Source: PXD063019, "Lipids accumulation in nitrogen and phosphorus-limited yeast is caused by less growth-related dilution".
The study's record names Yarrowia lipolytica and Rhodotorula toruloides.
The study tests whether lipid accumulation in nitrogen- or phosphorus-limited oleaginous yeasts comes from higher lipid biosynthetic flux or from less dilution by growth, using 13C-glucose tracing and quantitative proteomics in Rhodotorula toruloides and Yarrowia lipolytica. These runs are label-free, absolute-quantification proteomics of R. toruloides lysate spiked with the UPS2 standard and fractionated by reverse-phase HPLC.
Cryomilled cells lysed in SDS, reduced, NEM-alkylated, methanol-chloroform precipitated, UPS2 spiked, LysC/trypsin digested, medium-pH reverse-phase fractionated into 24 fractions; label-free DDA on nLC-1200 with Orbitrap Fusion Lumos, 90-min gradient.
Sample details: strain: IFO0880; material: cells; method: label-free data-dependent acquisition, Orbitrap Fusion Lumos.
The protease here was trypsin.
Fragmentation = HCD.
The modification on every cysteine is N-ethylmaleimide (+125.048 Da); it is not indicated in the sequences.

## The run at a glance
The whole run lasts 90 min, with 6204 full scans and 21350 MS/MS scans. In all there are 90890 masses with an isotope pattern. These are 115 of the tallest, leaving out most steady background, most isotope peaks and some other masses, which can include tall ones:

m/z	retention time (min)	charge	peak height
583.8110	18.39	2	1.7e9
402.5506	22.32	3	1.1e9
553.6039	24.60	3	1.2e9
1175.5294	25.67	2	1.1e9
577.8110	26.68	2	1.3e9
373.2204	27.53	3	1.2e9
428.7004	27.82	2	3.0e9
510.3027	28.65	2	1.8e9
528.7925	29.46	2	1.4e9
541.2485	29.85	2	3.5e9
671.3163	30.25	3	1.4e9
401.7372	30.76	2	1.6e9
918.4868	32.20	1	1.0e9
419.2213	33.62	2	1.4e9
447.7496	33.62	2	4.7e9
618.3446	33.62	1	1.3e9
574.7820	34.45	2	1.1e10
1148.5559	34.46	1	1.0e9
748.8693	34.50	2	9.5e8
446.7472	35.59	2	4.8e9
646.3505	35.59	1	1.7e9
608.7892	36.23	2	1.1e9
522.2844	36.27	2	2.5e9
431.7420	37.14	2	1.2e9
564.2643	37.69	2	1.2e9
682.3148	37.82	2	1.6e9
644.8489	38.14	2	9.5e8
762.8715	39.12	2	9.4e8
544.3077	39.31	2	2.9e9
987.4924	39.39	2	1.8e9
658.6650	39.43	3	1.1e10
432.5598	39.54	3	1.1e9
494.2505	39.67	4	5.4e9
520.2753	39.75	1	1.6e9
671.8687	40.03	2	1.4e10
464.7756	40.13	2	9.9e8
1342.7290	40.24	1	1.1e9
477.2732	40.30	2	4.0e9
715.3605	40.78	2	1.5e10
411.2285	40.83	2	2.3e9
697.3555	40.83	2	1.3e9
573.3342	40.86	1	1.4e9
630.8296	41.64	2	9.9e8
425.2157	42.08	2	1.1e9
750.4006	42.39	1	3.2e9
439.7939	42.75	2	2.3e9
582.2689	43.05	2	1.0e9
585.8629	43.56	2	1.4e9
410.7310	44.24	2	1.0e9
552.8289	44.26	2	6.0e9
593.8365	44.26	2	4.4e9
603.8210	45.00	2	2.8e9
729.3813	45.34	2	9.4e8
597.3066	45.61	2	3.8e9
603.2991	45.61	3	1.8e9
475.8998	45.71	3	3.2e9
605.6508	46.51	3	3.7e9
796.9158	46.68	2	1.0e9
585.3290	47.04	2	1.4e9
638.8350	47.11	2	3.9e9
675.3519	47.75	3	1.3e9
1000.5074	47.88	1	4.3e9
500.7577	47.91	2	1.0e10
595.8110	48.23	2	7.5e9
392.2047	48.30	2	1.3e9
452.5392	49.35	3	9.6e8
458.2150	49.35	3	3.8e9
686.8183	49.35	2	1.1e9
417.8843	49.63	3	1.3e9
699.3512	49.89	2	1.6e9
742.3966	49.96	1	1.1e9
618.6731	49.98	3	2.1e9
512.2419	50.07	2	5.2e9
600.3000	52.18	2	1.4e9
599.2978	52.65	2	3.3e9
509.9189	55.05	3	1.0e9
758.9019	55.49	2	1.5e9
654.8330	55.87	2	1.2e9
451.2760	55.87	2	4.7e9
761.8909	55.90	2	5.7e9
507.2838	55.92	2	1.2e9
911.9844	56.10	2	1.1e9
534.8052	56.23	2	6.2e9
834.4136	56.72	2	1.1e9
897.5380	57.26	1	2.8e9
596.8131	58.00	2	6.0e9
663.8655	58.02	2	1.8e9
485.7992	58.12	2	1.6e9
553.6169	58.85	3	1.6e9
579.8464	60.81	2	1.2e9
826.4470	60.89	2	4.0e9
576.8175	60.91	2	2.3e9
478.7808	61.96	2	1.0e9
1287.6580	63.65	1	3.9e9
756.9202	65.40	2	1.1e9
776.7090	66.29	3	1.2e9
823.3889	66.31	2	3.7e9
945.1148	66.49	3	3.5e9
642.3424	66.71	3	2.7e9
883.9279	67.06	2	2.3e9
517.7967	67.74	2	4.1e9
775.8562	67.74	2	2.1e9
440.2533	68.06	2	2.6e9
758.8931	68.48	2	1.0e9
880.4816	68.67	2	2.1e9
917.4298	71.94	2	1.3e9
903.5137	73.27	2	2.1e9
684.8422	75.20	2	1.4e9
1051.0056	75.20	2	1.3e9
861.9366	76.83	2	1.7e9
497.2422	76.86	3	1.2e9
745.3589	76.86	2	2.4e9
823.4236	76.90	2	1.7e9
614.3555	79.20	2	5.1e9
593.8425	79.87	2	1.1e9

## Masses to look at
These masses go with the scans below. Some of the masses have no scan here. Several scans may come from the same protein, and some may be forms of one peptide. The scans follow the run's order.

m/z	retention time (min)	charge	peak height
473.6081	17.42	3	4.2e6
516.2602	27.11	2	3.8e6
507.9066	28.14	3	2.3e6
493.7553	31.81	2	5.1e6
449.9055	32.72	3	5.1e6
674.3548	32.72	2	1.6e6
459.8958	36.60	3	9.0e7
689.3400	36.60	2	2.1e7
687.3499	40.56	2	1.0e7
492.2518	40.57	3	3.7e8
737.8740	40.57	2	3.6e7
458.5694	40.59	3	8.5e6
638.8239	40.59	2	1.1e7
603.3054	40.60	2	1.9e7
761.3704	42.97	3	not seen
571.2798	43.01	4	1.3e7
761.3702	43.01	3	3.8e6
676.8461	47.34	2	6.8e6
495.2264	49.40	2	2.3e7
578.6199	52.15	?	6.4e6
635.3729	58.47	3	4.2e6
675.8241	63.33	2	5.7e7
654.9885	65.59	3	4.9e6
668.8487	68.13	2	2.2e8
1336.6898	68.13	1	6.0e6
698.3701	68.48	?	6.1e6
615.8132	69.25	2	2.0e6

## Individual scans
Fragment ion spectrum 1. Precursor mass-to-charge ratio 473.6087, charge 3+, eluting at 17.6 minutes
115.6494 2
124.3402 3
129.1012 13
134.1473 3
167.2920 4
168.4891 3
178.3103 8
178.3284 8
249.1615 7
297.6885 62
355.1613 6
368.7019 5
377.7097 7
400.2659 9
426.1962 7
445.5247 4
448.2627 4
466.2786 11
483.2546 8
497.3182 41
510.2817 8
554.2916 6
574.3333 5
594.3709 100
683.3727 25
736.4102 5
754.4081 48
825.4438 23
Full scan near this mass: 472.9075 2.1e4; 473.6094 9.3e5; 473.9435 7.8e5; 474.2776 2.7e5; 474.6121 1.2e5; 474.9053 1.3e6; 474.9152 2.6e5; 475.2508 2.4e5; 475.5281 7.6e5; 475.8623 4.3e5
Matched peaks:
- y1-H2O, 129.1012
- b5^2, 249.1615
- y5^2, 297.6885
- int(PGEA), 355.1613
- b8-H2O^2, 368.7019
- b8^2, 377.7097
- y3, 400.2659
- int(PGEAA), 426.1962
- int(PPPR), 448.2627
- y4, 497.3182
- b11^2, 510.2817
- y11^2, 574.3333
- y5, 594.3709
- b7, 683.3727
- b8, 754.4081
- b9, 825.4438
First choice: GTLKPGEAAPPPRK (99%)
From: RNA helicase (AAT19DRAFT_11595, A0A2S9ZW09)

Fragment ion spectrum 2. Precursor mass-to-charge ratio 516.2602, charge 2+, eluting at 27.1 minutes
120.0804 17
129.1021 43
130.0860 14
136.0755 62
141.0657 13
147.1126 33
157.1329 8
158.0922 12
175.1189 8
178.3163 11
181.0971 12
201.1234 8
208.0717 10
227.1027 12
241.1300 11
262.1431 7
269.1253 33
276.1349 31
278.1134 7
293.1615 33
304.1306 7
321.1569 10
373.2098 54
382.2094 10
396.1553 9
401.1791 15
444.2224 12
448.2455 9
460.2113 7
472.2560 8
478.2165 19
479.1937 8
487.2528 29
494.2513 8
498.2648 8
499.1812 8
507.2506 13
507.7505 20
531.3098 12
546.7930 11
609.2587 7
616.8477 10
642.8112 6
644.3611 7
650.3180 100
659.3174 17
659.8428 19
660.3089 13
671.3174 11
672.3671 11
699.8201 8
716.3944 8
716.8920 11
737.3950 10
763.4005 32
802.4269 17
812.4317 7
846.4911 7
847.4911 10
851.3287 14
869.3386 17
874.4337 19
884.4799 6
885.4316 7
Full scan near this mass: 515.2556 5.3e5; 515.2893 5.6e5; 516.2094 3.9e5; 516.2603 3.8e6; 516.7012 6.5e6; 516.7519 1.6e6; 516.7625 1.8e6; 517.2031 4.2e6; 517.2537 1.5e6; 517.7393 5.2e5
Matched peaks:
- y1-H2O, 129.1021
- y1-NH3, 130.0860
- Y immonium, 136.0755
- b2, 141.0657
- y1, 147.1126
- int(PE), 227.1027
- a3, 241.1300
- b3, 269.1253
- int(YN), 278.1134
- y3, 373.2098
- b4, 382.2094
- y4, 487.2528
- precursor-NH3^2, 507.7505
- y5, 650.3180
- b6, 659.3174
- y6, 763.4005
- y7-NH3, 874.4337
First choice: GT(-h2o)QIYNPEK (90%)
From: RNA helicase (AAT19DRAFT_11595, A0A2S9ZW09)

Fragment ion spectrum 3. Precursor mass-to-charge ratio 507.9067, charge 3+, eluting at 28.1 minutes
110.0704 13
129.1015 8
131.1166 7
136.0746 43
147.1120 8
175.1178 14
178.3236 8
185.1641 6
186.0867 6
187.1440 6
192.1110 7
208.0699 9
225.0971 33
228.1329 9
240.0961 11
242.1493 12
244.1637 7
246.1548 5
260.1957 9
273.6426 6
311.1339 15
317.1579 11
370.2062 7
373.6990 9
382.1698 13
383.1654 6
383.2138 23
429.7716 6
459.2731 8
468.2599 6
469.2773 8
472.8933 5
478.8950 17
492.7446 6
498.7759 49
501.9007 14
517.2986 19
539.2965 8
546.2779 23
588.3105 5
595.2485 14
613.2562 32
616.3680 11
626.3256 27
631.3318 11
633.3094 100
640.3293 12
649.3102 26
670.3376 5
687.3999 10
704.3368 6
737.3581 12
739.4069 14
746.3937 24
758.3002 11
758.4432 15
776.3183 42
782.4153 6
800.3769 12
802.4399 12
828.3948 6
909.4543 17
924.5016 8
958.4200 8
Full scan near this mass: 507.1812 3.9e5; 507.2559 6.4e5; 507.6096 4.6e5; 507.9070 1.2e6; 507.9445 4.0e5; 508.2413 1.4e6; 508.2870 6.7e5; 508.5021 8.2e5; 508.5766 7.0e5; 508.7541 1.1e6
Matched peaks:
- H immonium, 110.0704
- Y immonium, 136.0746
- y1, 175.1178
- y3^2, 192.1110
- b2, 225.0971
- y2, 246.1548
- y4^2, 273.6426
- y5^2, 317.1579
- y6^2, 373.6990
- b4, 383.1654
- y3, 383.2138
- y12^3, 478.8950
- precursor-H2O^3, 501.9007
- y4, 546.2779
- b6-H2O, 595.2485
- b6, 613.2562
- y5, 633.3094
- y11^2, 649.3102
- y6, 746.3937
- b7-H2O, 758.3002
- b7, 776.3183
- y7, 909.4543
- b9-H2O, 958.4200
First choice: SHSATEYISYHAR (99%)
From: Potassium transport protein (Rt10032_c01g0146, A0A511K711)

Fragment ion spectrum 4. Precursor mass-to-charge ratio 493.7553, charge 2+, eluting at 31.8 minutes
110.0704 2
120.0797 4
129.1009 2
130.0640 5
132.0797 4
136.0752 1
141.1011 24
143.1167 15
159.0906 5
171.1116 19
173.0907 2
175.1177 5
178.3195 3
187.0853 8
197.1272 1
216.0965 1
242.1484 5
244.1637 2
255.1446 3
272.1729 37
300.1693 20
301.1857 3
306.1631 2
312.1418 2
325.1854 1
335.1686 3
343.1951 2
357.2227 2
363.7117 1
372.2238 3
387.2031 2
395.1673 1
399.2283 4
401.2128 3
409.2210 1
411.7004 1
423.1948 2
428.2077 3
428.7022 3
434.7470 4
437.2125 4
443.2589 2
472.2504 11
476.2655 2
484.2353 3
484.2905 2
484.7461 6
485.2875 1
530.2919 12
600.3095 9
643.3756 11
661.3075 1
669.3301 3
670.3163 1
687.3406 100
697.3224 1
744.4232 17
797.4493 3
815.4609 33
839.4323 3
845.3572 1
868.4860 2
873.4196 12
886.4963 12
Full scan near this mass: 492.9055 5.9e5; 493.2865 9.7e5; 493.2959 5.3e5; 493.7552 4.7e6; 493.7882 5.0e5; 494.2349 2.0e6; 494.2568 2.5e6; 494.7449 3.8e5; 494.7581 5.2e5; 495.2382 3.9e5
Matched peaks:
- W immonium, 159.0906
- y1, 175.1177
- int(SQ), 216.0965
- y2-NH3, 255.1446
- y2, 272.1729
- b2, 300.1693
- y6-H2O^2, 335.1686
- b3, 387.2031
- y3, 401.2128
- y7-H2O^2, 428.2077
- y7-NH3^2, 428.7022
- y7^2, 437.2125
- y4, 472.2504
- precursor-H2O^2, 484.7461
- y5, 600.3095
- y6-H2O, 669.3301
- y6-NH3, 670.3163
- y6, 687.3406
- b6-H2O, 697.3224
- y7, 873.4196
First choice: LWSQAEPR (99%)
From: RNA helicase (AAT19DRAFT_11595, A0A2S9ZW09)

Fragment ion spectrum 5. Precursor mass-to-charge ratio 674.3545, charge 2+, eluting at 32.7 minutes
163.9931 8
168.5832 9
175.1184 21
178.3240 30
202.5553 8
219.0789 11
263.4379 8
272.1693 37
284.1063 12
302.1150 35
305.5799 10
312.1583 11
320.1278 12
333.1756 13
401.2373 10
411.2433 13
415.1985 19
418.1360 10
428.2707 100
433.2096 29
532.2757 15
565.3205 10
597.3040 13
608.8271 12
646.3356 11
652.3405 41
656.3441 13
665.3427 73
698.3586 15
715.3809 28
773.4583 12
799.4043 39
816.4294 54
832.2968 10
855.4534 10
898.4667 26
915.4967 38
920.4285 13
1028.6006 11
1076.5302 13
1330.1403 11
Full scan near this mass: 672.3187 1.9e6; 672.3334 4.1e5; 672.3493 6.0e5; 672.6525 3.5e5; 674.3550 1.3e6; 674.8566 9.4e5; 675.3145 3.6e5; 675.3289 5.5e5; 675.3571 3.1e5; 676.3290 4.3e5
Matched peaks:
- y1, 175.1184
- b2, 219.0789
- y2, 272.1693
- b3-H2O, 302.1150
- b3, 320.1278
- int(STLV), 401.2373
- y3-NH3, 411.2433
- b4-H2O, 415.1985
- y3, 428.2707
- b4, 433.2096
- b5, 532.2757
- y10^2, 565.3205
- y5-NH3, 597.3040
- y11^2, 608.8271
- precursor-H2O^2, 665.3427
- y6-NH3, 698.3586
- y6, 715.3809
- y7-NH3, 799.4043
- y7, 816.4294
- y8-NH3, 898.4667
- y8, 915.4967
- b9, 920.4285
- y9, 1028.6006
- b10, 1076.5302
First choice: MSTLVTTADRPR (99%)
From: RNA helicase (AAT19DRAFT_11595, A0A2S9ZW09)

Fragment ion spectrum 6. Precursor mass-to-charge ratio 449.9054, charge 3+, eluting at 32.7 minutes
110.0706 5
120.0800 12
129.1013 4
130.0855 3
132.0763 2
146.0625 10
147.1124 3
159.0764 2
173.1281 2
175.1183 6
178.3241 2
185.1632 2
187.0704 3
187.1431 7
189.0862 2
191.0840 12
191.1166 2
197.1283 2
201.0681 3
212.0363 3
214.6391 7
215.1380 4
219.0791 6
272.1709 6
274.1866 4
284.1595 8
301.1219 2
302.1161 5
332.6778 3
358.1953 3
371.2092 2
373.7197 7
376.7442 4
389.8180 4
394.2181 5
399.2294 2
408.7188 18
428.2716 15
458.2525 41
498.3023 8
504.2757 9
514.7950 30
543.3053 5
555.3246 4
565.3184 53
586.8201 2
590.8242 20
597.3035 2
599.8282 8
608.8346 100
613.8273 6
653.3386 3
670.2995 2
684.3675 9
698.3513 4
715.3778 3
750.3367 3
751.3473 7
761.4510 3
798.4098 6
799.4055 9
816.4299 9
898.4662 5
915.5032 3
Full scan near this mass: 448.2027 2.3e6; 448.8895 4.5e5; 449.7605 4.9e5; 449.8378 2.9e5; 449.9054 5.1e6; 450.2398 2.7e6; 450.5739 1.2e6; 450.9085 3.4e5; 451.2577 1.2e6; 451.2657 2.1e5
Same neutral mass as scan 5, at another charge and at about the same time. Shared peaks include that scan's y1, y2, y3, y6, y7, y8, y10^2 and y11^2.
Matched peaks:
- int(AD-CO), 159.0764
- y1, 175.1183
- int(AD), 187.0704
- int(TL-CO), 187.1431
- int(ST), 189.0862
- a2, 191.0840
- int(TL-H2O), 197.1283
- b2-H2O, 201.0681
- y3^2, 214.6391
- int(TL), 215.1380
- b2, 219.0791
- y2, 272.1709
- b3-H2O, 302.1161
- y6^2, 358.1953
- y7^2, 408.7188
- y3, 428.2716
- y8^2, 458.2525
- y9^2, 514.7950
- y10^2, 565.3184
- y5-NH3, 597.3035
- y11-H2O^2, 599.8282
- y11^2, 608.8346
- y6-NH3, 698.3513
- y6, 715.3778
- y7-NH3, 799.4055
- y7, 816.4299
- y8-NH3, 898.4662
- y8, 915.5032
First choice: MSTLVTTADRPR (99%)
From: RNA helicase (AAT19DRAFT_11595, A0A2S9ZW09)

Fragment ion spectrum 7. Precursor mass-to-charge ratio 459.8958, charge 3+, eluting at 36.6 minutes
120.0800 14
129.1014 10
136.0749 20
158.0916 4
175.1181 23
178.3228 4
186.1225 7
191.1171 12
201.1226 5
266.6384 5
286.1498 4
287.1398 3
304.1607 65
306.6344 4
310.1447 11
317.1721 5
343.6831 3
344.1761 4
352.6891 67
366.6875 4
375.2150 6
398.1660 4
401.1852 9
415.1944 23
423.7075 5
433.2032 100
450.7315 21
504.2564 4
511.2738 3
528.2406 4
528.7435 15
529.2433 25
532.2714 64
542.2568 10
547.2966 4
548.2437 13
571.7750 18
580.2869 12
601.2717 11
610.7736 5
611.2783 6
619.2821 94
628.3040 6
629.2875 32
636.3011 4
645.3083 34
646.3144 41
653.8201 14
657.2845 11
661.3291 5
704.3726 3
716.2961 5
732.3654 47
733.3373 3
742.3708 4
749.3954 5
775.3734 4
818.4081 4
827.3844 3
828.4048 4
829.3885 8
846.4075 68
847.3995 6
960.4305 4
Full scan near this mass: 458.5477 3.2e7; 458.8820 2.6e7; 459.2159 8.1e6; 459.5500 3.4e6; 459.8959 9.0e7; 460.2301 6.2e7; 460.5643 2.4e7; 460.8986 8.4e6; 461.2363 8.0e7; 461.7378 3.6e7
Matched peaks:
- F immonium, 120.0800
- y1-NH3, 158.0916
- y1, 175.1181
- a2, 191.1171
- y4^2, 266.6384
- y2-H2O, 286.1498
- y2, 304.1607
- b5^2, 310.1447
- b6^2, 366.6875
- b3, 375.2150
- y3-H2O, 415.1944
- b7^2, 423.7075
- y3, 433.2032
- b4, 504.2564
- y4, 532.2714
- int(FRED), 548.2437
- y9-NH3^2, 571.7750
- y9^2, 580.2869
- b5-H2O, 601.2717
- b5, 619.2821
- y5-H2O, 628.3040
- y5-NH3, 629.2875
- y10-NH3^2, 645.3083
- y5, 646.3144
- y10^2, 653.8201
- a6, 704.3726
- b6, 732.3654
- y6-NH3, 742.3708
- a7, 818.4081
- b7-H2O, 828.4048
- b7-NH3, 829.3885
- b7, 846.4075
First choice: AFREDLNVEER (99%)
From: RNA helicase (AAT19DRAFT_11595, A0A2S9ZW09)

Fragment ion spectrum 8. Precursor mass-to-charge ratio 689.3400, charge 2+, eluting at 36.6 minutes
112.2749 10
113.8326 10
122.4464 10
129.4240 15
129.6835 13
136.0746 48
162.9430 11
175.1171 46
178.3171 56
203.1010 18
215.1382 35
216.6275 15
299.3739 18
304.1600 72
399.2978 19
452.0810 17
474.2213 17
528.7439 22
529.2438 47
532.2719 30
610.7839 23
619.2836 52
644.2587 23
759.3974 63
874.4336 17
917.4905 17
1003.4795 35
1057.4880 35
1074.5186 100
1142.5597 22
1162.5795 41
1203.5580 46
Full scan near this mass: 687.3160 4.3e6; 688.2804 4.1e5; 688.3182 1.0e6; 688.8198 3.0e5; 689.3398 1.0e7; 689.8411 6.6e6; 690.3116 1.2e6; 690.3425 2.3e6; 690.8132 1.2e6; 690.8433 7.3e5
The same neutral mass as scan 7, in a different charge state and at about the same time. Recurring here: that scan's b5, y1, y2 and y4.
Matched peaks:
- y1, 175.1171
- y2, 304.1600
- b9-NH3^2, 529.2438
- y4, 532.2719
- b5, 619.2836
- y6, 759.3974
- y7, 874.4336
- y8, 1003.4795
- b9-NH3, 1057.4880
- b9, 1074.5186
- b10, 1203.5580
First choice: AFREDLNVEER (99%)
From: RNA helicase (AAT19DRAFT_11595, A0A2S9ZW09)

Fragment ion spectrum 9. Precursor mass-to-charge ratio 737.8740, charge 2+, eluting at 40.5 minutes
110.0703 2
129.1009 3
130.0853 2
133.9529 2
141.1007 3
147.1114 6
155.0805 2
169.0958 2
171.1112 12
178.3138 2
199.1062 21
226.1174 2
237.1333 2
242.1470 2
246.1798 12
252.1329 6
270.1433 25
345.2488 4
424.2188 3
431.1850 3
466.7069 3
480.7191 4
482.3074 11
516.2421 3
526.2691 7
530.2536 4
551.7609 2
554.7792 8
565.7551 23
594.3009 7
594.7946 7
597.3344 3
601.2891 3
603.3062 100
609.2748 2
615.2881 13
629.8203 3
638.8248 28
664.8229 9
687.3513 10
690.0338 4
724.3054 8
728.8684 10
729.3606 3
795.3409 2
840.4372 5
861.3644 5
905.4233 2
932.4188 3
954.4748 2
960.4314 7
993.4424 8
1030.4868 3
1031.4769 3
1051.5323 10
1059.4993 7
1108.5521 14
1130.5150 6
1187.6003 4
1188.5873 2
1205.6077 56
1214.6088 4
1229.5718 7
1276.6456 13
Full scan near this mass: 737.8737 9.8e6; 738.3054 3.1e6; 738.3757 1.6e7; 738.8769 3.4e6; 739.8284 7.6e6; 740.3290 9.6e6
Matched peaks:
- H immonium, 110.0703
- y1-H2O, 129.1009
- y1-NH3, 130.0853
- int(PA-CO), 141.1007
- y1, 147.1114
- int(PG), 155.0805
- int(PA), 169.0958
- a2, 171.1112
- b2, 199.1062
- int(APG), 226.1174
- int(HV), 237.1333
- a3, 242.1470
- y2, 246.1798
- b3-H2O, 252.1329
- b3, 270.1433
- y3, 345.2488
- b5, 424.2188
- y4, 482.3074
- y9^2, 526.2691
- y10^2, 554.7792
- b11^2, 565.7551
- y11-H2O^2, 594.3009
- y11-NH3^2, 594.7946
- y5, 597.3344
- y11^2, 603.3062
- int(PGPNGW), 609.2748
- b12^2, 615.2881
- y12-H2O^2, 629.8203
- y12^2, 638.8248
- b13^2, 664.8229
- y13^2, 687.3513
- precursor-H2O^2, 728.8684
- precursor-NH3^2, 729.3606
- y7, 840.4372
- y8, 954.4748
- b10, 993.4424
- y9, 1051.5323
- y10, 1108.5521
- y11-H2O, 1187.6003
- y11-NH3, 1188.5873
- y11, 1205.6077
- b12, 1229.5718
- y12, 1276.6456
First choice: TPAPGPNGWDHVVK (99%)
From: Aspartate aminotransferase (FGENESH: predicted gene_1.503, A0A0K3C7K8)

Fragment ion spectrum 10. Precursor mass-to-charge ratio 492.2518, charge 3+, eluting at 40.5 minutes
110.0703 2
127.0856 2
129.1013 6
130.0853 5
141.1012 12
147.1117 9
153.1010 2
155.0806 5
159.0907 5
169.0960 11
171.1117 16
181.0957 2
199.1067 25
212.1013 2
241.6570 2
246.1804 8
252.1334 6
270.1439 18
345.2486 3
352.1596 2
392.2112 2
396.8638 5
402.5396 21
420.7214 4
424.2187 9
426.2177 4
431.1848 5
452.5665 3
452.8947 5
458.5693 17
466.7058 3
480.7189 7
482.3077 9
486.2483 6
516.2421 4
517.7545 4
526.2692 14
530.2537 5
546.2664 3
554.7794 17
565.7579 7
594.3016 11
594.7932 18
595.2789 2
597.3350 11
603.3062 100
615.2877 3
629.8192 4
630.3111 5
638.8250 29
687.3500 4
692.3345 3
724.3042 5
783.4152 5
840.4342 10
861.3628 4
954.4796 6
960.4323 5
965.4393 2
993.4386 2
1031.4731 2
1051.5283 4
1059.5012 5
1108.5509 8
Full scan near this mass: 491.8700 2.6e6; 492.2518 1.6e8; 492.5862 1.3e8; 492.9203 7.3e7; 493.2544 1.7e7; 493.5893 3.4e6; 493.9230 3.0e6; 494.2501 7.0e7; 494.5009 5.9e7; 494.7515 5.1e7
The same neutral mass as scan 9, in a different charge state and at about the same time. Shared peaks include scan 9's y8, y9, y9^2, y10, y10^2, y11^2, y12^2 and y13^2.
Matched peaks:
- H immonium, 110.0703
- int(PG-CO), 127.0856
- y1-H2O, 129.1013
- y1-NH3, 130.0853
- int(PA-CO), 141.1012
- y1, 147.1117
- int(PG), 155.0806
- W immonium, 159.0907
- int(PA), 169.0960
- a2, 171.1117
- b2-H2O, 181.0957
- b2, 199.1067
- int(PN), 212.1013
- y4^2, 241.6570
- y2, 246.1804
- b3-H2O, 252.1334
- b3, 270.1439
- y3, 345.2486
- int(DHV), 352.1596
- y6^2, 392.2112
- y11^3, 402.5396
- y7^2, 420.7214
- b5, 424.2187
- y12^3, 426.2177
- y13^3, 458.5693
- y4, 482.3077
- precursor-H2O^3, 486.2483
- y9-NH3^2, 517.7545
- y9^2, 526.2692
- y10-NH3^2, 546.2664
- y10^2, 554.7794
- b11^2, 565.7579
- y11-H2O^2, 594.3016
- y11-NH3^2, 594.7932
- y5, 597.3350
- y11^2, 603.3062
- b12^2, 615.2877
- y12-H2O^2, 629.8192
- y12-NH3^2, 630.3111
- y12^2, 638.8250
- y13^2, 687.3500
- b8, 692.3345
- y6, 783.4152
- y7, 840.4342
- y8, 954.4796
- a10, 965.4393
- b10, 993.4386
- y9, 1051.5283
- y10, 1108.5509
First choice: TPAPGPNGWDHVVK (99%)
From: Aspartate aminotransferase (FGENESH: predicted gene_1.503, A0A0K3C7K8)

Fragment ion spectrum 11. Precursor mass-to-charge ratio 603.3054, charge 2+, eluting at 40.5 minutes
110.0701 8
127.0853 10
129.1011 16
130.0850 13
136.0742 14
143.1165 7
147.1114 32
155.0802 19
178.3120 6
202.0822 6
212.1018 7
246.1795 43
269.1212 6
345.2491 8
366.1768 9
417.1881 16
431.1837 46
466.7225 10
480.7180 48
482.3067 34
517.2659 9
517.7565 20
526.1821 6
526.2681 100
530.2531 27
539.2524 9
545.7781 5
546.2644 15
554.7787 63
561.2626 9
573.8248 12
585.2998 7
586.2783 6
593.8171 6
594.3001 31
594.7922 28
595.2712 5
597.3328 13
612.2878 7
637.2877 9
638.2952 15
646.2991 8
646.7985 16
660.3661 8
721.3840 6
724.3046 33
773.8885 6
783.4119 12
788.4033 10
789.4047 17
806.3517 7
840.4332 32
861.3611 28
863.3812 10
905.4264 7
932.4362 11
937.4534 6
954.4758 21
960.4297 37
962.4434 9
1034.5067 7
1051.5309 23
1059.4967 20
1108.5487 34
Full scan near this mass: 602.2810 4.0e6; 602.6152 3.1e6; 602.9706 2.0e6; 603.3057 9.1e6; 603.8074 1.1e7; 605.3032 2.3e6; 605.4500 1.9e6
Against scan 9, the neutral mass is about 269.14 Da lighter. The two peak together, so the shorter may have broken off the longer in the ion source. The peaks in common include that scan's y4, y5, y7, y8, y9, y9^2, y10 and y10^2. Shifted by that mass, divided by the ion's charge: scan 9's b5 to 155.0802 (b2 here), b10 to 724.3046 (b7 here), b11^2 to 431.1837 (b8^2 here), b12 to 960.4297 (b9 here), b12^2 to 480.7180 (b9^2 here).
Matched peaks:
- H immonium, 110.0701
- a2, 127.0853
- y1-H2O, 129.1011
- y1-NH3, 130.0850
- y1, 147.1114
- b2, 155.0802
- int(PN), 212.1018
- y2, 246.1795
- int(GPN), 269.1212
- y3, 345.2491
- b4, 366.1768
- b8^2, 431.1837
- b9^2, 480.7180
- y4, 482.3067
- y9-H2O^2, 517.2659
- y9-NH3^2, 517.7565
- y9^2, 526.2681
- b10^2, 530.2531
- y10-H2O^2, 545.7781
- y10-NH3^2, 546.2644
- y10^2, 554.7787
- precursor-H2O^2, 594.3001
- precursor-NH3^2, 594.7922
- y5, 597.3328
- b7, 724.3046
- y6, 783.4119
- y7, 840.4332
- b8, 861.3611
- a9, 932.4362
- y8-NH3, 937.4534
- y8, 954.4758
- b9, 960.4297
- y9-NH3, 1034.5067
- y9, 1051.5309
- b10, 1059.4967
- y10, 1108.5487
First choice: PGPNGWDHVVK (99%)
From: Aspartate aminotransferase (FGENESH: predicted gene_1.503, A0A0K3C7K8)

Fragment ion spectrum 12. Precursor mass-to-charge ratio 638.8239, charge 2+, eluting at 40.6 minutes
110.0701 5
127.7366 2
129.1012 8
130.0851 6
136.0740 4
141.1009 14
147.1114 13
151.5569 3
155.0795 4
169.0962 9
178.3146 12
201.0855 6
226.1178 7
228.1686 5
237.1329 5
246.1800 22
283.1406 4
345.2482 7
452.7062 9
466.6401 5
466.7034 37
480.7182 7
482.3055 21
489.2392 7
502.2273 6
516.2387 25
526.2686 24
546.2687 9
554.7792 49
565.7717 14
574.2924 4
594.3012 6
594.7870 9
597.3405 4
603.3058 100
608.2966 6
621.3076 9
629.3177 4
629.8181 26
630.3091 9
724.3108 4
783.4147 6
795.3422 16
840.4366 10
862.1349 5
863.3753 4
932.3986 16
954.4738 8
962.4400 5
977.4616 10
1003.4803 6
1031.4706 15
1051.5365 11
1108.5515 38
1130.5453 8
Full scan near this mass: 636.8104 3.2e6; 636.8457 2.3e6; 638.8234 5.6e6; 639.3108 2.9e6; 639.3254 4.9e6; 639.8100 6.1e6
Against scan 11, this peptide measures about 71.04 Da heavier. The two peak together, so the shorter may have broken off the longer in the ion source. The peaks in common include that scan's y5, y6, y7, y8, y9, y9^2, y10 and y10^2. Shifted by that mass, divided by the ion's charge: that scan's b2 to 226.1178 (b3 here), b7 to 795.3422 (b8 here), b8 to 932.3986 (b9 here), b8^2 to 466.7034 (b9^2 here), b9 to 1031.4706 (b10 here).
Matched peaks:
- H immonium, 110.0701
- y1-H2O, 129.1012
- y1-NH3, 130.0851
- a2, 141.1009
- y1, 147.1114
- int(PG), 155.0795
- b2, 169.0962
- b3, 226.1178
- y2-H2O, 228.1686
- int(HV), 237.1329
- y2, 246.1800
- y3, 345.2482
- b9^2, 466.7034
- y4, 482.3055
- b10^2, 516.2387
- y9^2, 526.2686
- y10-NH3^2, 546.2687
- y10^2, 554.7792
- b11^2, 565.7717
- y11-H2O^2, 594.3012
- y11-NH3^2, 594.7870
- y5, 597.3405
- y11^2, 603.3058
- precursor-H2O^2, 629.8181
- precursor-NH3^2, 630.3091
- y6, 783.4147
- b8, 795.3422
- y7, 840.4366
- b9, 932.3986
- y8, 954.4738
- b10, 1031.4706
- y9, 1051.5365
- y10, 1108.5515
- b11, 1130.5453
First choice: APGPNGWDHVVK (99%)
From: Aspartate aminotransferase (FGENESH: predicted gene_1.503, A0A0K3C7K8)

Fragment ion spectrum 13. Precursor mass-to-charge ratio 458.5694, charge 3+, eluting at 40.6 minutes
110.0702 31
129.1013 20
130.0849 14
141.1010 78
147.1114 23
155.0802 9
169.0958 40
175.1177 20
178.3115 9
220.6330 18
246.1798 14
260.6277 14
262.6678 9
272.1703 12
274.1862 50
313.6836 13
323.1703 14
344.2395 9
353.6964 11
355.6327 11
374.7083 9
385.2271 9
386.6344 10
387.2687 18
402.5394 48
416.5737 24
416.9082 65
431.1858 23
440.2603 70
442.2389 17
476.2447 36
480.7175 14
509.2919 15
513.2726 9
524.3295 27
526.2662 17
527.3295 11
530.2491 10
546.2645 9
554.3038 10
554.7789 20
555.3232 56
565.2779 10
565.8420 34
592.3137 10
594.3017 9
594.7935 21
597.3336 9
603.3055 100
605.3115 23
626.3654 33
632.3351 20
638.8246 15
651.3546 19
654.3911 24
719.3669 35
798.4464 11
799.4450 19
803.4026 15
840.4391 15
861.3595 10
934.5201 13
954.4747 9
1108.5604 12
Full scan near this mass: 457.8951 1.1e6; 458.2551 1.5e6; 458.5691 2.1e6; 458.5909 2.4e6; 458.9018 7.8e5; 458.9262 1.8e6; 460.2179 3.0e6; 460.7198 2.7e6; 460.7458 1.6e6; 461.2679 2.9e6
Against scan 12, the neutral mass is about 97.05 Da heavier. The two peak together, so the shorter may have broken off the longer in the ion source. The peaks in common include scan 12's y2, y5, y7, y8, y9^2, y10, y10^2 and y11^2. Moved by the same mass: that scan's b3 to 323.1703 (b4 here).
Matched peaks:
- H immonium, 110.0702
- y1-H2O, 129.1013
- y1-NH3, 130.0849
- a2, 141.1010
- y1, 147.1114
- b2, 169.0958
- y2, 246.1798
- b4, 323.1703
- y11^3, 402.5394
- y9^2, 526.2662
- y10-NH3^2, 546.2645
- y10^2, 554.7789
- y11-H2O^2, 594.3017
- y11-NH3^2, 594.7935
- y5, 597.3336
- y11^2, 603.3055
- y12^2, 638.8246
- y7, 840.4391
- y8, 954.4747
- y10, 1108.5604
First choice: PAPGPNGWDHVVK (99%)
From: Aspartate aminotransferase (FGENESH: predicted gene_1.503, A0A0K3C7K8)

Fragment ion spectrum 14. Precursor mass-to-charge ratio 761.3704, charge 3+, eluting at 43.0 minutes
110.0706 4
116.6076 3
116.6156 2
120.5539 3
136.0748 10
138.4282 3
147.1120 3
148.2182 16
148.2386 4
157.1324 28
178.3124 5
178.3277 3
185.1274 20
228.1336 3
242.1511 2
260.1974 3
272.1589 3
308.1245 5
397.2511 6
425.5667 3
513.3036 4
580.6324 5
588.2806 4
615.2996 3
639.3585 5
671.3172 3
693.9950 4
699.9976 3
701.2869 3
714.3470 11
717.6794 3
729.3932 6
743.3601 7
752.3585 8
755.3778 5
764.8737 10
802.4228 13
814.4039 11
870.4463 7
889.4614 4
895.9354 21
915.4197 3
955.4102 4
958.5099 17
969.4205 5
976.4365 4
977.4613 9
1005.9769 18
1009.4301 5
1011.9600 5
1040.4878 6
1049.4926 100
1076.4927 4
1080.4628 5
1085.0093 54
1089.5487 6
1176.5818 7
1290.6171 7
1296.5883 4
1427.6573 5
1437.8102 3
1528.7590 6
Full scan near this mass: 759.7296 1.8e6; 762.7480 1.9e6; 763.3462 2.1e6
Matched peaks:
- H immonium, 110.0706
- Y immonium, 136.0748
- y1, 147.1120
- a2, 157.1324
- b2, 185.1274
- y2, 260.1974
- b3, 272.1589
- int(SGY), 308.1245
- y3, 397.2511
- b11-H2O^2, 588.2806
- y5, 639.3585
- y18^3, 699.9976
- y12^2, 714.3470
- precursor-H2O^3, 755.3778
- y13^2, 764.8737
- y6, 802.4228
- y14^2, 814.4039
- y15^2, 895.9354
- y8, 958.5099
- y16^2, 977.4613
- y17^2, 1005.9769
- b18^2, 1011.9600
- y18-H2O^2, 1040.4878
- y18^2, 1049.4926
- y19-NH3^2, 1076.4927
- y19^2, 1085.0093
- y9, 1089.5487
- y10, 1176.5818
- y11, 1290.6171
- y12, 1427.6573
- y13, 1528.7590
First choice: IASGYYVTHNSMGVYNQHLK (99%)
From: RNA helicase (AAT19DRAFT_11595, A0A2S9ZW09)

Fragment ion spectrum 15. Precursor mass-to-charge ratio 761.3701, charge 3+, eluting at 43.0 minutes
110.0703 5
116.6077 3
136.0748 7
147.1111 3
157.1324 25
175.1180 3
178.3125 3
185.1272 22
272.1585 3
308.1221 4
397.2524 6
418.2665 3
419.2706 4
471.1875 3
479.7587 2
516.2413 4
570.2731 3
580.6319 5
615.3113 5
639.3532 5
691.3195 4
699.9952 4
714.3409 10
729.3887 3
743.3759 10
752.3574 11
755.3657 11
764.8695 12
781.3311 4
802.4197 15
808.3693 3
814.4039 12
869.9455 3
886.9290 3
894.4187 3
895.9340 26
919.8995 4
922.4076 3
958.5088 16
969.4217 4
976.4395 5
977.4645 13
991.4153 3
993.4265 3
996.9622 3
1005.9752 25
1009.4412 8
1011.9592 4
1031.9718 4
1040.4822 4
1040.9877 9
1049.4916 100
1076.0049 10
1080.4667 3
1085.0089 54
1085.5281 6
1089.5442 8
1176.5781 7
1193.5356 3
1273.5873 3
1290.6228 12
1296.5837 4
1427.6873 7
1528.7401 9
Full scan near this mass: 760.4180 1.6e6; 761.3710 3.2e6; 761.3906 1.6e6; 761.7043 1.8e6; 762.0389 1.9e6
The same precursor as scan 14 and at about the same time. The peaks in common include scan 14's y13^2, y14^2, y15^2, y16^2, y17^2, y18^2, y18^3 and y19^2.
Matched peaks:
- H immonium, 110.0703
- Y immonium, 136.0748
- y1, 147.1111
- a2, 157.1324
- b2, 185.1272
- b3, 272.1585
- int(SGY), 308.1221
- y3, 397.2524
- int(SGYY), 471.1875
- y8^2, 479.7587
- y5, 639.3532
- b13^2, 691.3195
- y18^3, 699.9952
- y12^2, 714.3409
- precursor-H2O^3, 755.3657
- y13^2, 764.8695
- y6, 802.4197
- y14^2, 814.4039
- y15-H2O^2, 886.9290
- y15^2, 895.9340
- y8, 958.5088
- y16^2, 977.4645
- y17-H2O^2, 996.9622
- y17^2, 1005.9752
- b18^2, 1011.9592
- y18-H2O^2, 1040.4822
- y18-NH3^2, 1040.9877
- y18^2, 1049.4916
- y19-H2O^2, 1076.0049
- y19^2, 1085.0089
- y9, 1089.5442
- y10, 1176.5781
- y11-NH3, 1273.5873
- y11, 1290.6228
- y12, 1427.6873
- y13, 1528.7401
First choice: IASGYYVTHNSMGVYNQHLK (99%)
From: RNA helicase (AAT19DRAFT_11595, A0A2S9ZW09)

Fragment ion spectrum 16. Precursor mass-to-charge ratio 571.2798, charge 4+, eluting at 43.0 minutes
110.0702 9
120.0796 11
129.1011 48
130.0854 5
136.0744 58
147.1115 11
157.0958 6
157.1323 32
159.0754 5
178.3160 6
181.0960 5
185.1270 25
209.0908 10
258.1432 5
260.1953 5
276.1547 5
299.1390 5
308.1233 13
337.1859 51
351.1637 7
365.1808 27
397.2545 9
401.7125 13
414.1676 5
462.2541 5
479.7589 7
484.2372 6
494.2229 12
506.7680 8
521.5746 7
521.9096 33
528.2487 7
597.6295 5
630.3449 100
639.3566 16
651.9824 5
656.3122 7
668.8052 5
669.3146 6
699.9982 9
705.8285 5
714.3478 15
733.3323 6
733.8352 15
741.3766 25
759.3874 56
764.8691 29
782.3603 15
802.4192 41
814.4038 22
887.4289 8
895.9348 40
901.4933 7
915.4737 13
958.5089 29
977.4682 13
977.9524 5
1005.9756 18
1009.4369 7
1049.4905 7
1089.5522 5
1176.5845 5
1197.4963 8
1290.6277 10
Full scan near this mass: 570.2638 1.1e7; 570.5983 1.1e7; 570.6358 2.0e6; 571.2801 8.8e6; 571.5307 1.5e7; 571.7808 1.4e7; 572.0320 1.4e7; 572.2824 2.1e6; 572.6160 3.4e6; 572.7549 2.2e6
Same neutral mass as scan 14, in a different charge state and at about the same time. The peaks in common include scan 14's y12^2, y13^2, y14^2, y15^2, y16^2, y17^2, y18^2 and y18^3.
Matched peaks:
- H immonium, 110.0702
- y1-H2O, 129.1011
- y1-NH3, 130.0854
- Y immonium, 136.0744
- y1, 147.1115
- int(GV), 157.0958
- a2, 157.1323
- int(AS), 159.0754
- b2, 185.1270
- y2, 260.1953
- int(SGY), 308.1233
- y3, 397.2545
- y6^2, 401.7125
- y8^2, 479.7589
- y15^3, 597.6295
- y5, 639.3566
- y16^3, 651.9824
- y18^3, 699.9982
- y12-NH3^2, 705.8285
- y12^2, 714.3478
- y13^2, 764.8691
- y6, 802.4192
- y14^2, 814.4038
- y15-NH3^2, 887.4289
- y15^2, 895.9348
- y7, 901.4933
- y8, 958.5089
- y16^2, 977.4682
- y17^2, 1005.9756
- y18^2, 1049.4905
- y9, 1089.5522
- y10, 1176.5845
- y11, 1290.6277
First choice: IASGYYVTHNSMGVYNQHLK (99%)
From: RNA helicase (AAT19DRAFT_11595, A0A2S9ZW09)

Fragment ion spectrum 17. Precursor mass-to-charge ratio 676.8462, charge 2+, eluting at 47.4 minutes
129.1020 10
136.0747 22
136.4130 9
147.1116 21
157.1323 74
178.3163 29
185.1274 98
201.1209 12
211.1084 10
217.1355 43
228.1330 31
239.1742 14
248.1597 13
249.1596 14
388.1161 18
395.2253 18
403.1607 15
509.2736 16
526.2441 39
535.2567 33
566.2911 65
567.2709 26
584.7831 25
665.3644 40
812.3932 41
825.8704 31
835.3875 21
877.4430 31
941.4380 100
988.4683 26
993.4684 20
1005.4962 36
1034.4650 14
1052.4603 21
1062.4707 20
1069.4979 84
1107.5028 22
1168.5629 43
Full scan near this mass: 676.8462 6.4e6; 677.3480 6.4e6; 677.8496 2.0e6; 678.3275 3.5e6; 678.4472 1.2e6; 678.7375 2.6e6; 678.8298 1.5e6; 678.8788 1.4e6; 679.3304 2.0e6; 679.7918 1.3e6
Matched peaks:
- y1-H2O, 129.1020
- y1, 147.1116
- a2, 157.1323
- b2, 185.1274
- int(VQ), 228.1330
- y2, 248.1597
- y3, 395.2253
- y4, 509.2736
- y9-H2O^2, 526.2441
- y9^2, 535.2567
- y5, 566.2911
- y10^2, 584.7831
- y6, 665.3644
- y7, 812.3932
- y8-CH4SO, 877.4430
- y8, 941.4380
- y9-CH4SO, 1005.4962
- y9-NH3, 1052.4603
- y9, 1069.4979
- y10, 1168.5629
First choice: ALVQEM(ox)VGNFTK (99%)
From: RNA helicase (AAT19DRAFT_11595, A0A2S9ZW09)

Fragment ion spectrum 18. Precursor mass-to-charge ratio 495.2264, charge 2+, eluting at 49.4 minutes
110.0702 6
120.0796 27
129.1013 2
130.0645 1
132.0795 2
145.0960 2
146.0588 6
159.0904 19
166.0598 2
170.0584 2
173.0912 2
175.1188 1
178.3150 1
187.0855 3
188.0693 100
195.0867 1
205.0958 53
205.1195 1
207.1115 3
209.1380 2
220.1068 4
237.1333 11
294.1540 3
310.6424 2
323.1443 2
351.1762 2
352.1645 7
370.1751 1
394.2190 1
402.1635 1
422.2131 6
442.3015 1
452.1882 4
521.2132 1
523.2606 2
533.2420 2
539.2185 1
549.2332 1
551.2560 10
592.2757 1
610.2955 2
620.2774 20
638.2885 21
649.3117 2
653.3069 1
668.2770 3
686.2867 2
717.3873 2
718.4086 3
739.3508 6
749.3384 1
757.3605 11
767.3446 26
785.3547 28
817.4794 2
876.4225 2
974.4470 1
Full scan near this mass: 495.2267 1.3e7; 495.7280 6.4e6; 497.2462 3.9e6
Matched peaks:
- H immonium, 110.0702
- F immonium, 120.0796
- W immonium, 159.0904
- y1-H2O, 187.0855
- int(HG), 195.0867
- y1, 205.0958
- a2, 209.1380
- b2, 237.1333
- b3, 294.1540
- b7-H2O^2, 310.6424
- int(HGGA), 323.1443
- b4, 351.1762
- y2, 352.1645
- a5, 394.2190
- b5, 422.2131
- a6, 523.2606
- b6-H2O, 533.2420
- b6, 551.2560
- a7, 610.2955
- b7-H2O, 620.2774
- b7, 638.2885
- a8, 757.3605
- b8-H2O, 767.3446
- b8, 785.3547
First choice: VHGGAESFW (99%)
From: RNA helicase (AAT19DRAFT_11595, A0A2S9ZW09)

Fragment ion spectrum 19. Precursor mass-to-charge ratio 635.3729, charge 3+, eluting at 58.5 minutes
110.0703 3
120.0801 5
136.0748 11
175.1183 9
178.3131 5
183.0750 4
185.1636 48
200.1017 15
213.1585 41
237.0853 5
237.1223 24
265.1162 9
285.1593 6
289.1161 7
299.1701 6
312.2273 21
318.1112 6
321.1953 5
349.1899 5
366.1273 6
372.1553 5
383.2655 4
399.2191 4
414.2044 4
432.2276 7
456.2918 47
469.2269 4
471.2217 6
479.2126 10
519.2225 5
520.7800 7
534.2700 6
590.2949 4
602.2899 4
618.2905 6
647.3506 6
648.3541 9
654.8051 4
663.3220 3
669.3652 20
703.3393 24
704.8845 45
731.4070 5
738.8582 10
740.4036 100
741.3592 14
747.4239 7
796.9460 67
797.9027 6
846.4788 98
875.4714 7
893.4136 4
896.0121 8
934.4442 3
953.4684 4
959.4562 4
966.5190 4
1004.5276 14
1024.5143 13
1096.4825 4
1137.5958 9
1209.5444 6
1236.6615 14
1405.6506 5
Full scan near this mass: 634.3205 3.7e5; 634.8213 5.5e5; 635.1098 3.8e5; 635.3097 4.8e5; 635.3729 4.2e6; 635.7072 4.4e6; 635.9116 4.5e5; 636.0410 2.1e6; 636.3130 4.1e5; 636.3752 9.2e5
Matched peaks:
- y1, 175.1183
- a2, 185.1636
- b2, 213.1585
- int(NAI), 299.1701
- b3, 312.2273
- int(VVIA), 383.2655
- y4, 456.2918
- y12^2, 669.3652
- y13^2, 704.8845
- y14^2, 740.4036
- y15^2, 796.9460
- y16^2, 846.4788
- y17^2, 896.0121
First choice: IVVIAATNRPNAIDPALR (99%)
From: P-loop containing nucleoside triphosphate hydrolase protein (FGENESH: predicted gene_1.562, A0A0K3CC16)

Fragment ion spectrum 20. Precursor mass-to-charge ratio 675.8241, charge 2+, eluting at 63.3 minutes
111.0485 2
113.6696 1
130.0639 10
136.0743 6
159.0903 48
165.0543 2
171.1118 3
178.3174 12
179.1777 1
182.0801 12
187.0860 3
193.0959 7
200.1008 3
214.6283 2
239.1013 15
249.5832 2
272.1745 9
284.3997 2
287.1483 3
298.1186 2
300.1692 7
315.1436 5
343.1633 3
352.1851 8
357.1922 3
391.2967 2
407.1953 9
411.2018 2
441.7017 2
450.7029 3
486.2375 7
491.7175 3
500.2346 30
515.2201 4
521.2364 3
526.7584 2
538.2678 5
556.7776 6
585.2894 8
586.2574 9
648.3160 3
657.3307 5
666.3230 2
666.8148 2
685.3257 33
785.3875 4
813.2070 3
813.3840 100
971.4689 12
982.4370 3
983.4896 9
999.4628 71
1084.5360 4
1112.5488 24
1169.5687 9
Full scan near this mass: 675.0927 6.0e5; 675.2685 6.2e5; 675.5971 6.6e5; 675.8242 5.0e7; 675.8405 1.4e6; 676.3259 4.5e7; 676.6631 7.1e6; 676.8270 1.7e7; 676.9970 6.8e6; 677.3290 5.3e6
Matched peaks:
- Y immonium, 136.0743
- W immonium, 159.0903
- int(AV), 171.1118
- y1, 182.0801
- y2, 239.1013
- int(WL-CO), 272.1745
- int(QW-CO), 287.1483
- int(WL), 300.1692
- int(QW), 315.1436
- b6^2, 343.1633
- y3, 352.1851
- int(WLG), 357.1922
- b7^2, 407.1953
- b8-NH3^2, 491.7175
- b8^2, 500.2346
- b4, 515.2201
- y4, 538.2678
- b9^2, 556.7776
- b10^2, 585.2894
- b5, 586.2574
- a6, 657.3307
- y5, 666.3230
- precursor-H2O^2, 666.8148
- b6, 685.3257
- a7, 785.3875
- b7, 813.3840
- a8, 971.4689
- b8-NH3, 982.4370
- b8, 999.4628
- b9, 1112.5488
- b10, 1169.5687
First choice: NRDEAVQWLGY (99%)
From: RNA helicase (AAT19DRAFT_11595, A0A2S9ZW09)

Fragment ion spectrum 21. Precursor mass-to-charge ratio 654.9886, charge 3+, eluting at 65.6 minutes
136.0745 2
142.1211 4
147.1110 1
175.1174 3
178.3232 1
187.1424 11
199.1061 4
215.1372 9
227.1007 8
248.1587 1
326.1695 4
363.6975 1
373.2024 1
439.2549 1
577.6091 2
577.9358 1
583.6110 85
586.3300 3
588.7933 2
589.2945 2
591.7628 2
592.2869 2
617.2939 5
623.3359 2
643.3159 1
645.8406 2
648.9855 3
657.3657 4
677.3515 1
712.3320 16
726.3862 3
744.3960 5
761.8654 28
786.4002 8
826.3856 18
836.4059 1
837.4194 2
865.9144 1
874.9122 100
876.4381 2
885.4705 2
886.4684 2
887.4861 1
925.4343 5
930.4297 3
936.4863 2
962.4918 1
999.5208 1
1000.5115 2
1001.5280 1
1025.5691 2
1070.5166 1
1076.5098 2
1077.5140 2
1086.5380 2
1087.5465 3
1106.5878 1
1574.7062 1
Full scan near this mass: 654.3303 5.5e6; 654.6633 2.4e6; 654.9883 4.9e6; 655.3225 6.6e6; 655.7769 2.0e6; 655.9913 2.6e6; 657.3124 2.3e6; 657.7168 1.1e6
Matched peaks:
- Y immonium, 136.0745
- y1, 175.1174
- a2, 187.1424
- int(TP), 199.1061
- b2, 215.1372
- int(PE), 227.1007
- int(PEV), 326.1695
- int(PEVI), 439.2549
- y13^3, 583.6110
- y8^2, 591.7628
- y14^3, 617.2939
- precursor-H2O^3, 648.9855
- y10^2, 712.3320
- y11^2, 761.8654
- y12^2, 826.3856
- y13-H2O^2, 865.9144
- y13^2, 874.9122
- y14^2, 925.4343
First choice: ITPEVIQEYEEWRDR (99%)
From: P-loop containing nucleoside triphosphate hydrolase protein (FGENESH: predicted gene_1.562, A0A0K3CC16)

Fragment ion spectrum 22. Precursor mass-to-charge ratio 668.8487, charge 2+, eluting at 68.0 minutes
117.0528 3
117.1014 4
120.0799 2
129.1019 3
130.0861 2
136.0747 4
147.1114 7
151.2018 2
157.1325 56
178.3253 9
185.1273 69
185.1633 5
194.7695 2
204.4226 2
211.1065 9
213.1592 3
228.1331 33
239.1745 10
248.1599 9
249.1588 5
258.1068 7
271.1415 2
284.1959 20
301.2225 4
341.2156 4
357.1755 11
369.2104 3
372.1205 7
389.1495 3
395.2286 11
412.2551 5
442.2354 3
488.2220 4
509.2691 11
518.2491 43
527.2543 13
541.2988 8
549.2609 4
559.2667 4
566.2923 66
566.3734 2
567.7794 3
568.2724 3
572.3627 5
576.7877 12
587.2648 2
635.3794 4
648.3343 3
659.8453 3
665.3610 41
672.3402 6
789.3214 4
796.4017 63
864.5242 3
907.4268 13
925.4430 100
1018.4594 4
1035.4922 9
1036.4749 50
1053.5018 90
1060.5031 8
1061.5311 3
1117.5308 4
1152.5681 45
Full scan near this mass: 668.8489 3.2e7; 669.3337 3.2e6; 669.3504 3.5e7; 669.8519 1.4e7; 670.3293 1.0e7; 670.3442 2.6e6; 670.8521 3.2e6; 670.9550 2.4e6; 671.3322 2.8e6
Against scan 17, this peptide measures about 15.99 Da lighter. Recurring here: that scan's b2, y1, y2, y3, y4, y5 and y6. Moved by the same mass, divided by the ion's charge: scan 17's y7 to 796.4017, y8 to 925.4430, y9 to 1053.5018, y9^2 to 527.2543, y10 to 1152.5681.
Matched peaks:
- F immonium, 120.0799
- y1-H2O, 129.1019
- y1-NH3, 130.0861
- y1, 147.1114
- a2, 157.1325
- b2, 185.1273
- int(LV-CO), 185.1633
- int(LV), 213.1592
- int(VQ), 228.1331
- y2, 248.1599
- int(QE), 258.1068
- int(VGN), 271.1415
- b3, 284.1959
- int(LVQ), 341.2156
- int(VQE), 357.1755
- int(QEM), 389.1495
- y3, 395.2286
- b4, 412.2551
- y4, 509.2691
- y9-H2O^2, 518.2491
- y9^2, 527.2543
- b5, 541.2988
- y5-NH3, 549.2609
- y5, 566.2923
- y10-H2O^2, 567.7794
- y10-NH3^2, 568.2724
- y10^2, 576.7877
- y6-NH3, 648.3343
- precursor-H2O^2, 659.8453
- y6, 665.3610
- b6, 672.3402
- y7, 796.4017
- y8-H2O, 907.4268
- y8, 925.4430
- y9-H2O, 1035.4922
- y9-NH3, 1036.4749
- y9, 1053.5018
- y10, 1152.5681
First choice: ALVQEMVGNFTK (99%)
From: RNA helicase (AAT19DRAFT_11595, A0A2S9ZW09)

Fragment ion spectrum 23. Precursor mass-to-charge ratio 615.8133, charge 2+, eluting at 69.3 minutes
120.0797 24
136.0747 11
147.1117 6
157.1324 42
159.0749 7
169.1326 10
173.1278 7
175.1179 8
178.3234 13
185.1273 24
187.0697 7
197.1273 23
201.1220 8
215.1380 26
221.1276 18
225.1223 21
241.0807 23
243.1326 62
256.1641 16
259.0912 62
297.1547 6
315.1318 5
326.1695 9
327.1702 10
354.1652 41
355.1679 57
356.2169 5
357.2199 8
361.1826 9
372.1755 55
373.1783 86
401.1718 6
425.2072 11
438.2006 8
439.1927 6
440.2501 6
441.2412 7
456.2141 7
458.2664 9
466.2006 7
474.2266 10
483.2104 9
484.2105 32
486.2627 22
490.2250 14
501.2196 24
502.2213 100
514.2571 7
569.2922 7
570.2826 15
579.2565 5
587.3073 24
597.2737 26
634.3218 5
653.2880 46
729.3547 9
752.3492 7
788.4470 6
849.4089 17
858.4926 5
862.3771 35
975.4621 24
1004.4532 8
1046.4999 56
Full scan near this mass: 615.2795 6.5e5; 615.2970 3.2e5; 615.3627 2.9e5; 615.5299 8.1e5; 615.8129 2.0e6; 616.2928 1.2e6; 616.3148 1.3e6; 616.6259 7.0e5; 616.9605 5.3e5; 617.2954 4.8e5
Matched peaks:
- y1, 147.1117
- a2, 157.1324
- b2, 185.1273
- b3, 256.1641
- y5, 634.3218
- y6, 862.3771
- y7, 975.4621
- y8, 1046.4999
First choice: ALALCQMVEK (80%)
From: RNA helicase (AAT19DRAFT_11595, A0A2S9ZW09), if the peptide is right

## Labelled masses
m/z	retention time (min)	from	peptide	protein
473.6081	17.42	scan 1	GTLKPGEAAPPPRK	RNA helicase (A0A2S9ZW09)
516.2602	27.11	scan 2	GT(-h2o)QIYNPEK	RNA helicase (A0A2S9ZW09)
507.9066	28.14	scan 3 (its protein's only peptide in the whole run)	SHSATEYISYHAR	Potassium transport protein (A0A511K711) (rests on one peptide)
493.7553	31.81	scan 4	LWSQAEPR	RNA helicase (A0A2S9ZW09)
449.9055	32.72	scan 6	MSTLVTTADRPR	RNA helicase (A0A2S9ZW09)
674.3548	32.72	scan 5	MSTLVTTADRPR	RNA helicase (A0A2S9ZW09)
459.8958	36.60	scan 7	AFREDLNVEER	RNA helicase (A0A2S9ZW09)
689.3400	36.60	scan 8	AFREDLNVEER	RNA helicase (A0A2S9ZW09)
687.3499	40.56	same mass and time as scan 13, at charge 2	PAPGPNGWDHVVK	Aspartate aminotransferase (A0A0K3C7K8)
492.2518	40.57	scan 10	TPAPGPNGWDHVVK	Aspartate aminotransferase (A0A0K3C7K8)
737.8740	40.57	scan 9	TPAPGPNGWDHVVK	Aspartate aminotransferase (A0A0K3C7K8)
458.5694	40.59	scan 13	PAPGPNGWDHVVK	Aspartate aminotransferase (A0A0K3C7K8)
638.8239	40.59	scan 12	APGPNGWDHVVK	Aspartate aminotransferase (A0A0K3C7K8)
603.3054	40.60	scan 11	PGPNGWDHVVK	Aspartate aminotransferase (A0A0K3C7K8)
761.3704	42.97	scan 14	IASGYYVTHNSMGVYNQHLK	RNA helicase (A0A2S9ZW09)
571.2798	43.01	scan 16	IASGYYVTHNSMGVYNQHLK	RNA helicase (A0A2S9ZW09)
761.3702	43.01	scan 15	IASGYYVTHNSMGVYNQHLK	RNA helicase (A0A2S9ZW09)
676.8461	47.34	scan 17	ALVQEM(ox)VGNFTK	RNA helicase (A0A2S9ZW09)
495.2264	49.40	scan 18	VHGGAESFW	RNA helicase (A0A2S9ZW09)
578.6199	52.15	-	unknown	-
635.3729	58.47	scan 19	IVVIAATNRPNAIDPALR	P-loop containing nucleoside triphosphate hydrolase protein (A0A0K3CC16)
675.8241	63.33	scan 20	NRDEAVQWLGY	RNA helicase (A0A2S9ZW09)
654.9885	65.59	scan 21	ITPEVIQEYEEWRDR	P-loop containing nucleoside triphosphate hydrolase protein (A0A0K3CC16)
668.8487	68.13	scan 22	ALVQEMVGNFTK	RNA helicase (A0A2S9ZW09)
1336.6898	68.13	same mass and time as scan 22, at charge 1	ALVQEMVGNFTK	RNA helicase (A0A2S9ZW09)
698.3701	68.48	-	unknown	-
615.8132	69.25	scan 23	ALALCQMVEK (uncertain)	RNA helicase (A0A2S9ZW09), if the peptide is right

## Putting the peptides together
- Scans 1, 2, 4, 5, 6, 7, 8, 14, 15, 16, 17, 18, 20 and 22: 9 peptides of RNA helicase (AAT19DRAFT_11595, A0A2S9ZW09). These scans cover residues 16-27, 53-63, 437-450, 589-600, 873-881, 955-965, 1030-1049, 1257-1265 and 1409-1416 of its 2195 residues. Scan 23 may belong here too.
- Scans 9, 10, 11, 12 and 13: 4 peptides of Aspartate aminotransferase (FGENESH: predicted gene_1.503, A0A0K3C7K8). These scans cover residues 381-394 of its 451 residues.
- Scans 19 and 21: 2 peptides of P-loop containing nucleoside triphosphate hydrolase protein (FGENESH: predicted gene_1.562, A0A0K3CC16). These scans cover residues 442-459 and 821-835 of its 841 residues.